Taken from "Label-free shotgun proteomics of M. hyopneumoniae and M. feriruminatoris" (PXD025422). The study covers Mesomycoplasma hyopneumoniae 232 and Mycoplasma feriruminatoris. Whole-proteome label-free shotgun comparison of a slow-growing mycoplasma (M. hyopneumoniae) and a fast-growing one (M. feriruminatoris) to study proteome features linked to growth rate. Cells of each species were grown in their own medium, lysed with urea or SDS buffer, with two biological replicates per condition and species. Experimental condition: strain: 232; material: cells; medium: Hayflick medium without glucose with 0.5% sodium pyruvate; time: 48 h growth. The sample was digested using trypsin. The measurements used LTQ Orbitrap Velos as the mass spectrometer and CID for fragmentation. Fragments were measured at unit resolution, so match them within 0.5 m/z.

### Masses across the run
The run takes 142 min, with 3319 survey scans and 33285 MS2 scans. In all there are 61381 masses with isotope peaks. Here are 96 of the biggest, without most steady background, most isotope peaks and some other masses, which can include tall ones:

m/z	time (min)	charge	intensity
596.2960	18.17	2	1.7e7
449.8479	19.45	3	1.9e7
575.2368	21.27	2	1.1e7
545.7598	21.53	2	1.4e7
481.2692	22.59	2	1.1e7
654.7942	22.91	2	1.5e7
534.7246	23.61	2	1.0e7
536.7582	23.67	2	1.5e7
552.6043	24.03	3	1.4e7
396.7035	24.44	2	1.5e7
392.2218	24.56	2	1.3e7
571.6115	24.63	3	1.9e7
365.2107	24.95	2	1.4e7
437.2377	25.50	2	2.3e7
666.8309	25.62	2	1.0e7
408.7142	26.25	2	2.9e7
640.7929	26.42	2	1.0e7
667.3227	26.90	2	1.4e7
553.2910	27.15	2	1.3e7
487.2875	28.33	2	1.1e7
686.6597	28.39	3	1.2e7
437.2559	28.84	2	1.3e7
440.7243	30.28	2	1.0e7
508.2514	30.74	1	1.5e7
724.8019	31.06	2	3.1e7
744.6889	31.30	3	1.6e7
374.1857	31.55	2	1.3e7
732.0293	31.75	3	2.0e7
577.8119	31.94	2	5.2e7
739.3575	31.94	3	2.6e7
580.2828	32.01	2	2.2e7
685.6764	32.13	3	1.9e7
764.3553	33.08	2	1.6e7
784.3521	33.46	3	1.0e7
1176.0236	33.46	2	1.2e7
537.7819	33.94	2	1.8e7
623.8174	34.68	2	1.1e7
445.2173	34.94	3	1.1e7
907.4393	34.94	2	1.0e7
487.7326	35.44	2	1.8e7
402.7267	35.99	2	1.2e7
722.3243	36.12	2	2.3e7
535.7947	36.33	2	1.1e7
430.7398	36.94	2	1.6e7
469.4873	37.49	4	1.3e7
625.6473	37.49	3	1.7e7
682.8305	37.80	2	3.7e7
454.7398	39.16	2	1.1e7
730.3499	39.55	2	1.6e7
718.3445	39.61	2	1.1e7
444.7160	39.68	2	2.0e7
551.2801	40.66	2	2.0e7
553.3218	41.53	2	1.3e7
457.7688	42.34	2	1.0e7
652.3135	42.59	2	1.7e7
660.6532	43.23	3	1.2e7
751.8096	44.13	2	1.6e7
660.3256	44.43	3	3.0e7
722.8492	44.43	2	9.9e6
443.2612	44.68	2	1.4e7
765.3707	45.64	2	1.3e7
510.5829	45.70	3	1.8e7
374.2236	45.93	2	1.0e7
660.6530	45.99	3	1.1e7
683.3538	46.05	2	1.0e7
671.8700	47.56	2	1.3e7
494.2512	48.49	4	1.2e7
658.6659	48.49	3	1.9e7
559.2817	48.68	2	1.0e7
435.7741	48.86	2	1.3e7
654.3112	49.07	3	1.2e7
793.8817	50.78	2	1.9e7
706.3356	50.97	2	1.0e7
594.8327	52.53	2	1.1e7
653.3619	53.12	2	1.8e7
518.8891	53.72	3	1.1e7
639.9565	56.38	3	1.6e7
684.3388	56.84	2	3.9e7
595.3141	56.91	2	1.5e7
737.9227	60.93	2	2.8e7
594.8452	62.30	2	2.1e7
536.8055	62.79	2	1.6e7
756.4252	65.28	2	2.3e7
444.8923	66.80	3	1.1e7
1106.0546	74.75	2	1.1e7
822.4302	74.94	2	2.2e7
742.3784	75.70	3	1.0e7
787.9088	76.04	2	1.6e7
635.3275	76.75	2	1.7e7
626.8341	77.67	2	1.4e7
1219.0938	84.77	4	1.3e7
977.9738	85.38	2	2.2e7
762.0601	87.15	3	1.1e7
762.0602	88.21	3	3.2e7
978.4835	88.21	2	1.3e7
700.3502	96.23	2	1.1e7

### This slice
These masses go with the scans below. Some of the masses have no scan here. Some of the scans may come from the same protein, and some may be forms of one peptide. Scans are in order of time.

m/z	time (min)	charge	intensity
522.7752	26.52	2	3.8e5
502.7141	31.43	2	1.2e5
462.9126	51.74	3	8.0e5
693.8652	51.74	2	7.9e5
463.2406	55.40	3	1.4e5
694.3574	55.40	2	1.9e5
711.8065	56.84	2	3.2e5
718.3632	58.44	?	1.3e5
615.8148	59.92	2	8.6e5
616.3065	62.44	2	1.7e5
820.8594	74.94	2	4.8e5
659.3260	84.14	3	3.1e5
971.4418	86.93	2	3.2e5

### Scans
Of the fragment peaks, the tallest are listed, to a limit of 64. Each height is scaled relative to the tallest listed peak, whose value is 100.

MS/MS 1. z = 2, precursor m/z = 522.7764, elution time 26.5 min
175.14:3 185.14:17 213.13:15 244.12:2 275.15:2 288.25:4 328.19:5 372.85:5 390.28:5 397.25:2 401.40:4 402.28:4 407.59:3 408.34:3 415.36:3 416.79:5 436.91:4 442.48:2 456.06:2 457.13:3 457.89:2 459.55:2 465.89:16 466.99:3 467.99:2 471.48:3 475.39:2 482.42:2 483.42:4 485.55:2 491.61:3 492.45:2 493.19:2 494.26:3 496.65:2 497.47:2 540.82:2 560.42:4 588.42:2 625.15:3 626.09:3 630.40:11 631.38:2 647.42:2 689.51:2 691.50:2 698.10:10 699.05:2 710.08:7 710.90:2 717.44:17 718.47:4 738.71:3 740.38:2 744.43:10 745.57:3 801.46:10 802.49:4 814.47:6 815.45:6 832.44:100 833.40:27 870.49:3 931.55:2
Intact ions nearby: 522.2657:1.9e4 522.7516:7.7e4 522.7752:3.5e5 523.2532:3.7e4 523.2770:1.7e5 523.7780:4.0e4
Matches: {"LVDSNNNIR": "very high, 99%"}
Fragment annotation: [(175.14, "y1"), (185.14, "a2"), (213.13, "b2"), (288.25, "y2"), (328.19, "b3"), (397.25, "b4-18"), (402.28, "y3"), (415.36, "b4"), (416.79, "y7^2"), (630.40, "y5"), (631.38, "y5+i"), (717.44, "y6"), (718.47, "y6+i"), (740.38, "b7-17"), (814.47, "y7-18"), (815.45, "y7-17"), (832.44, "y7"), (833.40, "y7+i"), (870.49, "b8"), (931.55, "y8")]

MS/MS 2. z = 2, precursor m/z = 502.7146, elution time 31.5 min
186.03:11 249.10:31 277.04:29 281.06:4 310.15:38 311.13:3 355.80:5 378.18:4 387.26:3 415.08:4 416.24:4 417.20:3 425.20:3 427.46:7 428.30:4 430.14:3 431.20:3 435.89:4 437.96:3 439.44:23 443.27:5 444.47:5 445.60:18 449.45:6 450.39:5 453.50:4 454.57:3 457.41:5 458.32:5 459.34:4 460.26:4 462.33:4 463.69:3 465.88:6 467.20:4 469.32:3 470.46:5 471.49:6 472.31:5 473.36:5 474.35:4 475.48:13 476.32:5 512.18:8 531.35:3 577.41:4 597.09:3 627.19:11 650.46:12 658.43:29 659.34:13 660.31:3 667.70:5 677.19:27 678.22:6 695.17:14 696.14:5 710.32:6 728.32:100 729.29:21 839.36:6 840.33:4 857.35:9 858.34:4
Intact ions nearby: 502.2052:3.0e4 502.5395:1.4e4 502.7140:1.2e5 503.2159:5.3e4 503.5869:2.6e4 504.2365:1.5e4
Matches: {"FETDSDYK": "very high, 99%"}
Fragment annotation: [(249.10, "a2"), (277.04, "b2"), (310.15, "y2"), (378.18, "b3"), (425.20, "y3"), (512.18, "y4"), (627.19, "y5"), (677.19, "b6-18"), (678.22, "b6-18+i"), (695.17, "b6"), (696.14, "b6+i"), (710.32, "y6-18"), (728.32, "y6"), (729.29, "y6+i"), (839.36, "y7-18"), (857.35, "y7")]

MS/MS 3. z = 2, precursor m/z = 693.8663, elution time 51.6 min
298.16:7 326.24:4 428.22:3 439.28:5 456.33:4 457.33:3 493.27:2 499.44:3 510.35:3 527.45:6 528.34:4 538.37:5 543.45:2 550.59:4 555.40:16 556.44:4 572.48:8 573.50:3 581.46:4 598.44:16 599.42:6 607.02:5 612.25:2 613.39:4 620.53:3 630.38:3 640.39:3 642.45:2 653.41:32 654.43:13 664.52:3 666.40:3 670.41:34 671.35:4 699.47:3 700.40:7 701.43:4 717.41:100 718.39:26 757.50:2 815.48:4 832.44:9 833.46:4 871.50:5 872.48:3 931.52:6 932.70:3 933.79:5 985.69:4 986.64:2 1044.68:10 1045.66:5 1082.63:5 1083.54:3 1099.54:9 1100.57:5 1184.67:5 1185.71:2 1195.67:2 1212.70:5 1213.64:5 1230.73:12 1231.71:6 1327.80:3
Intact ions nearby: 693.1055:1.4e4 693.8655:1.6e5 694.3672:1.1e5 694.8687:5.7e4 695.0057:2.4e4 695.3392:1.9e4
Relative to scan 1, the neutral mass is about 342.18 Da heavier. Recurring here: scan 1's y5, y6, y7 and y8. Shifted by that mass: that scan's b2 to 555.40 (b4 here), b3 to 670.41 (b5 here), b4 to 757.50 (b6 here).
Matches: {"RWLVDSNNNIR": "very high, 99%"}
Fragment annotation: [(326.24, "b2-17"), (439.28, "b3-17"), (456.33, "b3"), (527.45, "a4"), (538.37, "b4-17"), (555.40, "b4"), (556.44, "b4+i"), (613.39, "y5-17"), (630.38, "y5"), (642.45, "a5"), (653.41, "b5-17"), (654.43, "b5-17+i"), (670.41, "b5"), (671.35, "b5+i"), (699.47, "y6-18"), (700.40, "y6-17"), (701.43, "y6-17+i"), (717.41, "y6"), (718.39, "y6+i"), (757.50, "b6"), (815.48, "y7-17"), (832.44, "y7"), (833.46, "y7+i"), (871.50, "b7"), (872.48, "b7+i"), (931.52, "y8"), (932.70, "y8+i"), (1044.68, "y9"), (1045.66, "y9+i"), (1082.63, "b9-17"), (1083.54, "b9-17+i"), (1099.54, "b9"), (1100.57, "b9+i"), (1184.67, "a10"), (1195.67, "b10-17"), (1213.64, "y10-17"), (1230.73, "y10"), (1231.71, "y10+i")]

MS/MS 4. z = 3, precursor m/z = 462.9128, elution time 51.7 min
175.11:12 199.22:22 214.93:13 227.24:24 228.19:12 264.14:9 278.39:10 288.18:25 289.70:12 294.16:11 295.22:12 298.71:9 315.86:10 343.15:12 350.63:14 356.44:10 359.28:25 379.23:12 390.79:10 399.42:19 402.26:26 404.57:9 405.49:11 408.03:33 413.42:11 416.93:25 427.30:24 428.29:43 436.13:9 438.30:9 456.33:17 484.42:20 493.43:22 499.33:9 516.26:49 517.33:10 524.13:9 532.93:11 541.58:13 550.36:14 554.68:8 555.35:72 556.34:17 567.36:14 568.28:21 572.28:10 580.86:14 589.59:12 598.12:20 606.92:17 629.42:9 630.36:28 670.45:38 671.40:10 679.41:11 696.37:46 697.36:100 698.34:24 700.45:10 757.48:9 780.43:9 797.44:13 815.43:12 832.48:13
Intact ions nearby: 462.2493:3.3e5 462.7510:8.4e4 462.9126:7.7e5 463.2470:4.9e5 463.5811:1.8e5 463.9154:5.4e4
The same neutral mass as scan 3, at another charge and at about the same time. Shared peaks include that scan's b3, b4, b5, b6, y5 and y7.
Matches: {"RWLVDSNNNIR": "very high, 99%"}
Fragment annotation: [(175.11, "y1"), (278.39, "b4^2"), (288.18, "y2"), (315.86, "y5^2"), (343.15, "b2"), (359.28, "y6^2"), (379.23, "b6^2"), (402.26, "y3"), (416.93, "y7^2"), (428.29, "a3"), (438.30, "b3-18"), (456.33, "b3"), (493.43, "b8^2"), (516.26, "y4"), (517.33, "y4+i"), (550.36, "b9^2"), (555.35, "b4"), (556.34, "b4+i"), (606.92, "b10^2 or y10-18^2"), (630.36, "y5"), (670.45, "b5"), (671.40, "b5+i"), (757.48, "b6"), (832.48, "y7")]

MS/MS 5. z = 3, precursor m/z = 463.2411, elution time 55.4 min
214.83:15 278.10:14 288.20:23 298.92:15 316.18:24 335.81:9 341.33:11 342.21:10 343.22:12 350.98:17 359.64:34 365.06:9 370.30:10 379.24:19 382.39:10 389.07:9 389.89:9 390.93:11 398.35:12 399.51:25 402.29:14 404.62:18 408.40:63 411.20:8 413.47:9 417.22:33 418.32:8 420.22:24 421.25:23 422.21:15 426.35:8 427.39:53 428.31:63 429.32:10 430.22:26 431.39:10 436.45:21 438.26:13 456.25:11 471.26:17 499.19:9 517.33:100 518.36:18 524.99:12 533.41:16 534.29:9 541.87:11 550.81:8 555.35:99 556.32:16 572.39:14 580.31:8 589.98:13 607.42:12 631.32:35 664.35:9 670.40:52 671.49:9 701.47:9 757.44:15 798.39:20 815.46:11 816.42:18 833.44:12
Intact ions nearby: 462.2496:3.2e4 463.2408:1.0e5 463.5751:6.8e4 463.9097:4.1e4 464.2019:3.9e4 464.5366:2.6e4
Relative to scan 3, this peptide measures about 0.98 Da heavier. Shared peaks include that scan's b3, b4, b5 and b6.
Matches: {"RWLVDSNN[+0.9840]NIR": "high, 85%", "RWLVDSNNN[+0.9840]IR": "very low, 10%"}
These differ only in where the modification sits.
Fragment annotation (top candidate): [(288.20, "y2"), (316.18, "y5^2"), (335.81, "b5^2"), (343.22, "b2"), (359.64, "y6^2"), (379.24, "b6^2"), (402.29, "y3"), (417.22, "y7^2"), (427.39, "b7-18^2"), (428.31, "a3"), (436.45, "b7^2"), (438.26, "b3-18"), (456.25, "b3"), (517.33, "y4"), (518.36, "y4+i"), (550.81, "b9^2"), (555.35, "b4"), (556.32, "b4+i"), (607.42, "b10^2 or y10-18^2"), (631.32, "y5"), (670.40, "b5"), (671.49, "b5+i"), (757.44, "b6"), (833.44, "y7")]

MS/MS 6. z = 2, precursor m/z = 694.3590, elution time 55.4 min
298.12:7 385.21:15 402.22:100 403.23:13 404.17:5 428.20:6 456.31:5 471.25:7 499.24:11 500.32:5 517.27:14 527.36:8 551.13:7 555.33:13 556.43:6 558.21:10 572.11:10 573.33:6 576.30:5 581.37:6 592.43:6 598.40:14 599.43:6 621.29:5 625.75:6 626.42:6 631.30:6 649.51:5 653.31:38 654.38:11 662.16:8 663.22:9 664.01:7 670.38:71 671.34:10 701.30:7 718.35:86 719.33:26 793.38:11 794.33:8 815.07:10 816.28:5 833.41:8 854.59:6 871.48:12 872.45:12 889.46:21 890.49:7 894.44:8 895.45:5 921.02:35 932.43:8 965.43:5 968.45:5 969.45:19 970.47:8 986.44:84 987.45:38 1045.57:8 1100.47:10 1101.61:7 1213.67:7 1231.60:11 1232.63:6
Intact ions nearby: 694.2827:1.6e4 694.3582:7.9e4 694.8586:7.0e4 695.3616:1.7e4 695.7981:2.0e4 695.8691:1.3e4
The same neutral mass as scan 5, at another charge and at about the same time. The peaks in common include that scan's b3, b4, b5, y3, y4, y5 and y7.
Matches: {"RWLVDSNN[+0.9840]NIR": "very high, 99%"}
Fragment annotation: [(385.21, "y3-17"), (402.22, "y3"), (403.23, "y3+i"), (428.20, "a3"), (456.31, "b3"), (499.24, "y4-18"), (517.27, "y4"), (527.36, "a4"), (555.33, "b4"), (556.43, "b4+i"), (631.30, "y5"), (653.31, "b5-17"), (654.38, "b5-17+i"), (670.38, "b5"), (671.34, "b5+i"), (701.30, "y6-17"), (718.35, "y6"), (719.33, "y6+i"), (833.41, "y7"), (871.48, "b7"), (932.43, "y8"), (968.45, "b8-18"), (969.45, "b8-17"), (970.47, "b8-17+i"), (986.44, "b8"), (987.45, "b8+i"), (1045.57, "y9"), (1100.47, "b9"), (1101.61, "b9+i"), (1231.60, "y10"), (1232.63, "y10+i")]

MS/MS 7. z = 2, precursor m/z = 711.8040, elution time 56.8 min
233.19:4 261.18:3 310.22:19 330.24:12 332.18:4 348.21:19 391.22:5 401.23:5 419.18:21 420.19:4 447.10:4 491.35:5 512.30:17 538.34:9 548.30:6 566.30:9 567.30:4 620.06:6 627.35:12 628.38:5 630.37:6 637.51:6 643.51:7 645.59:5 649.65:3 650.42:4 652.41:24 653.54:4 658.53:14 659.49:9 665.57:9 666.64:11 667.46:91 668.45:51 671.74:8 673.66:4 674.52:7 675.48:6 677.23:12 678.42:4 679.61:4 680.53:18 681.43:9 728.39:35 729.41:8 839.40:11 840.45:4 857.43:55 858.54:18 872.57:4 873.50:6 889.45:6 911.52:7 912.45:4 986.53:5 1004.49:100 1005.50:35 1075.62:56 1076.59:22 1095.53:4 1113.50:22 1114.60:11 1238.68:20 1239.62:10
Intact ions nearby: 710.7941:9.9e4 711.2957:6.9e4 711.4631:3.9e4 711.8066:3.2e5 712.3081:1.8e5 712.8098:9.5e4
Compared with scan 2, the neutral mass is about 418.18 Da heavier. Recurring here: scan 2's y2, y4, y5, y6 and y7. Moved by the same mass: that scan's b6 to 1113.50 (b10 here).
Matches: {"SPYAFETDSDYK": "very high, 99%"}
Fragment annotation: [(310.22, "y2"), (330.24, "b3-18"), (348.21, "b3"), (391.22, "a4"), (401.23, "b4-18"), (419.18, "b4"), (420.19, "b4+i"), (512.30, "y4"), (538.34, "a5 or y9^2"), (548.30, "b5-18"), (566.30, "b5"), (567.30, "b5+i"), (620.06, "y10^2"), (627.35, "y5"), (628.38, "y5+i"), (728.39, "y6"), (729.41, "y6+i"), (839.40, "y7-18"), (857.43, "y7"), (858.54, "y7+i"), (911.52, "b8"), (912.45, "b8+i"), (986.53, "y8-18"), (1004.49, "y8"), (1005.50, "y8+i"), (1075.62, "y9"), (1076.59, "y9+i"), (1095.53, "b10-18"), (1113.50, "b10"), (1114.60, "b10+i"), (1238.68, "y10"), (1239.62, "y10+i")]

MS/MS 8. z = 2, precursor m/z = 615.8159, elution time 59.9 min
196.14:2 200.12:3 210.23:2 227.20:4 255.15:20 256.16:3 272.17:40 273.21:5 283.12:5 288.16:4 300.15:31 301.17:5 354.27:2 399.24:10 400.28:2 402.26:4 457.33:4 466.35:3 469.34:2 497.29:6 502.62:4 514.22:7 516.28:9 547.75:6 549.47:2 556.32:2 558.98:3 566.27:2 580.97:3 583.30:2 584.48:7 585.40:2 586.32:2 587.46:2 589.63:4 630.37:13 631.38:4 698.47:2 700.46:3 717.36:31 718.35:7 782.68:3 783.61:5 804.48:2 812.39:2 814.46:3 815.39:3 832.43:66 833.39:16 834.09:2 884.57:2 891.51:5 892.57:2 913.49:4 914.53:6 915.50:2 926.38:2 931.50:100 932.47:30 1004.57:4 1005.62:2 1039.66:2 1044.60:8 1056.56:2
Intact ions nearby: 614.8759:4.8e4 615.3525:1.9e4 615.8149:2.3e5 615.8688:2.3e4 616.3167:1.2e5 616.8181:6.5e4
Compared with scan 4, the neutral mass is about 156.10 Da lighter. Recurring here: that scan's y2, y3, y4, y5 and y7. Moved by the same mass: scan 4's b3 to 300.15 (b2 here), b4 to 399.24 (b3 here), b5 to 514.22 (b4 here).
Matches: {"WLVDSNNNIR": "very high, 99%"}
Fragment annotation: [(272.17, "a2"), (288.16, "y2"), (300.15, "b2"), (399.24, "b3"), (400.28, "b3+i"), (402.26, "y3"), (466.35, "y8^2"), (514.22, "b4"), (516.28, "y4"), (583.30, "b5-18"), (630.37, "y5"), (631.38, "y5+i"), (717.36, "y6"), (718.35, "y6+i"), (812.39, "b7-17"), (814.46, "y7-18"), (815.39, "y7-17"), (832.43, "y7"), (833.39, "y7+i"), (913.49, "y8-18"), (914.53, "y8-17"), (915.50, "y8-17+i"), (926.38, "b8-17"), (931.50, "y8"), (932.47, "y8+i"), (1044.60, "y9"), (1056.56, "b9")]

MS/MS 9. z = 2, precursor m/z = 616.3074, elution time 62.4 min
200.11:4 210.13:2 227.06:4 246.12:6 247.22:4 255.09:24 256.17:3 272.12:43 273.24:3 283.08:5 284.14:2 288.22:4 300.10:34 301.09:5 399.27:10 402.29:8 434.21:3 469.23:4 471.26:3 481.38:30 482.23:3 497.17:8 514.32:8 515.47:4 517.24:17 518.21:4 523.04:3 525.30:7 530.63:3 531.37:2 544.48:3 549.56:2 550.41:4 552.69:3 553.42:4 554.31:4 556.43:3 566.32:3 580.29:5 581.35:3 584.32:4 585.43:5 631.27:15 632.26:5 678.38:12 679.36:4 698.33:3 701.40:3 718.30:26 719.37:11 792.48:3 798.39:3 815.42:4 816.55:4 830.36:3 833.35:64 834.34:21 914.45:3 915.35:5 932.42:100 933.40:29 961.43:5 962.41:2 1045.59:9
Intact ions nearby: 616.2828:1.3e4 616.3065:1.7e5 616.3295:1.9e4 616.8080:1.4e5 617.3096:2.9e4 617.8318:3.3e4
Relative to scan 8, the neutral mass is about 0.98 Da heavier. The peaks in common include scan 8's b2, b3, b4, y2 and y3.
Matches: {"WLVDSNN[+0.9840]NIR": "high, 95%"}
Fragment annotation: [(272.12, "a2"), (288.22, "y2"), (300.10, "b2"), (399.27, "b3"), (402.29, "y3"), (514.32, "b4"), (517.24, "y4"), (518.21, "y4+i"), (631.27, "y5"), (632.26, "y5+i"), (698.33, "b6-17"), (718.30, "y6"), (719.37, "y6+i"), (815.42, "y7-18"), (830.36, "b7"), (833.35, "y7"), (834.34, "y7+i"), (914.45, "y8-18"), (915.35, "y8-17"), (932.42, "y8"), (933.40, "y8+i"), (1045.59, "y9")]

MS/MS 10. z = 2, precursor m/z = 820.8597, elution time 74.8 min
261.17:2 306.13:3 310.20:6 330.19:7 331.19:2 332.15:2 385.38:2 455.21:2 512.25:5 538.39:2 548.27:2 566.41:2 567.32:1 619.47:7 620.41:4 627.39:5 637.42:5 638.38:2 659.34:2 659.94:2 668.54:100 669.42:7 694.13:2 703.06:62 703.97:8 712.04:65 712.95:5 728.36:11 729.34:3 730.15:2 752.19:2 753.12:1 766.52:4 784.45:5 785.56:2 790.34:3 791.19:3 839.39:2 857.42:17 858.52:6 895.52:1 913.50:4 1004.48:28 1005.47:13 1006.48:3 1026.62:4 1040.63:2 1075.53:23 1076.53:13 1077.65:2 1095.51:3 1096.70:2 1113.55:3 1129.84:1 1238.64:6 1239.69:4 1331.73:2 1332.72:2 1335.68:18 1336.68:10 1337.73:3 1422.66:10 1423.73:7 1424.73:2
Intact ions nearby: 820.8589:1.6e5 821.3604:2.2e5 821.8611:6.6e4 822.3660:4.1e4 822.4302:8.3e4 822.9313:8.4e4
Against scan 7, the neutral mass is about 218.11 Da heavier. The peaks in common include scan 7's y2, y4, y5, y6, y7, y8, y9 and y10. Moved by the same mass: scan 7's b3 to 566.41 (b5 here), b4 to 637.42 (b6 here), b5 to 784.45 (b7 here), b10 to 1331.73 (b12 here).
Matches: {"AFSPYAFETDSDYK": "very high, 99%"}
Fragment annotation: [(306.13, "b3"), (310.20, "y2"), (512.25, "y4"), (548.27, "b5-18"), (566.41, "b5"), (619.47, "b6-18"), (627.39, "y5"), (637.42, "b6"), (638.38, "b6+i"), (659.34, "y11-18^2"), (668.54, "y11^2"), (703.06, "y12-18^2"), (712.04, "y12^2"), (728.36, "y6"), (729.34, "y6+i"), (766.52, "b7-18"), (784.45, "b7"), (839.39, "y7-18"), (857.42, "y7"), (858.52, "y7+i"), (913.50, "b8"), (1004.48, "y8"), (1005.47, "y8+i"), (1075.53, "y9"), (1076.53, "y9+i"), (1238.64, "y10"), (1239.69, "y10+i"), (1331.73, "b12"), (1332.72, "b12+i"), (1335.68, "y11"), (1336.68, "y11+i"), (1422.66, "y12"), (1423.73, "y12+i")]

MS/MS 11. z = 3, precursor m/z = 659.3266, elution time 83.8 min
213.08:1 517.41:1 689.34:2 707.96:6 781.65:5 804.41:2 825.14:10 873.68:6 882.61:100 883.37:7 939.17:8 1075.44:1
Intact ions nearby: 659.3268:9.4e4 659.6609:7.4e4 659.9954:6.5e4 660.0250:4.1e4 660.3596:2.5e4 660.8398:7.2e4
Matches: {"VIDSFSFFTKN[+0.9840]GDQLEK": "high, 95%"}
Fragment annotation: [(213.08, "b2"), (517.41, "y4"), (689.34, "y6"), (707.96, "y12^2"), (781.65, "y13^2"), (804.41, "y7"), (825.14, "y14^2"), (873.68, "y15-18^2"), (882.61, "y15^2"), (939.17, "y16^2")]

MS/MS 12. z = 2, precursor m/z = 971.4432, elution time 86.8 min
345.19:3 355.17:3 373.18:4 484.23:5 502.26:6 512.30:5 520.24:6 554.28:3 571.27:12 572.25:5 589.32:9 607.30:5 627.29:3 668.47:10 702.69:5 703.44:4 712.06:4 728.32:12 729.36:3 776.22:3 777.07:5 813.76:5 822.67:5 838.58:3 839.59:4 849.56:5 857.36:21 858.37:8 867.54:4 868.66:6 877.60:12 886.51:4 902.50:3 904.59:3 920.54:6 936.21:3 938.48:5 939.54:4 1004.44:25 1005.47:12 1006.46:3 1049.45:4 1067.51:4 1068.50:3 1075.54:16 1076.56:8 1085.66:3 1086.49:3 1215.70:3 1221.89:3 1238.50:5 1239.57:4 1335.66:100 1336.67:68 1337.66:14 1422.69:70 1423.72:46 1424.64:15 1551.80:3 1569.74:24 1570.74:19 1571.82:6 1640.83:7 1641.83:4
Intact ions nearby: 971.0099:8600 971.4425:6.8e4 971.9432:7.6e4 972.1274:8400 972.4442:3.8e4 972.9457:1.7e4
Against scan 10, this peptide measures about 301.17 Da heavier. Recurring here: scan 10's y7, y8, y9, y10, y11, y11^2, y12 and y12^2. Shifted by that mass: scan 10's b3 to 607.30 (b6 here), b5 to 867.54 (b8 here), b6 to 938.48 (b9 here), b7 to 1085.66 (b10 here).
Matches: {"STLAFSPYAFETDSDYK": "very high, 99%"}
Fragment annotation: [(345.19, "a4"), (355.17, "b4-18"), (373.18, "b4"), (502.26, "b5-18"), (512.30, "y4"), (520.24, "b5"), (589.32, "b6-18"), (607.30, "b6"), (627.29, "y5"), (668.47, "y11^2"), (712.06, "y12^2"), (728.32, "y6"), (729.36, "y6+i"), (849.56, "b8-18"), (857.36, "y7"), (858.37, "y7+i"), (867.54, "b8"), (877.60, "y15^2"), (920.54, "b9-18"), (938.48, "b9"), (1004.44, "y8"), (1005.47, "y8+i"), (1067.51, "b10-18"), (1075.54, "y9"), (1076.56, "y9+i"), (1085.66, "b10"), (1238.50, "y10"), (1239.57, "y10+i"), (1335.66, "y11"), (1336.67, "y11+i"), (1422.69, "y12"), (1423.72, "y12+i"), (1551.80, "y13-18"), (1569.74, "y13"), (1570.74, "y13+i"), (1640.83, "y14"), (1641.83, "y14+i")]

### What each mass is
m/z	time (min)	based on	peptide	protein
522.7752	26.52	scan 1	LVDSNNNIR	P97
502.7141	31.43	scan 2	FETDSDYK	P97
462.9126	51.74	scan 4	RWLVDSNNNIR	P97
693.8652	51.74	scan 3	RWLVDSNNNIR	P97
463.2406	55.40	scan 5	RWLVDSNN[+0.9840]NIR (site uncertain)	P97
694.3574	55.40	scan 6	RWLVDSNN[+0.9840]NIR	P97
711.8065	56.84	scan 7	SPYAFETDSDYK	P97
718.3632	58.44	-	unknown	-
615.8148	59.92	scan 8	WLVDSNNNIR	P97
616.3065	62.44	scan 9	WLVDSNN[+0.9840]NIR	P97
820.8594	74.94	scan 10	AFSPYAFETDSDYK	P97
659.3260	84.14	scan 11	VIDSFSFFTKN[+0.9840]GDQLEK	P97
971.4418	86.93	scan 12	STLAFSPYAFETDSDYK	P97

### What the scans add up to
- Scans 1, 2, 3, 4, 5, 6, 7, 8, 9, 10, 11 and 12: 8 peptides of Protein p97 cilium adhesin (P97, Q601L9, Mesomycoplasma hyopneumoniae). These scans cover residues 51-67, 71-81 and 86-102 of its 1108 residues.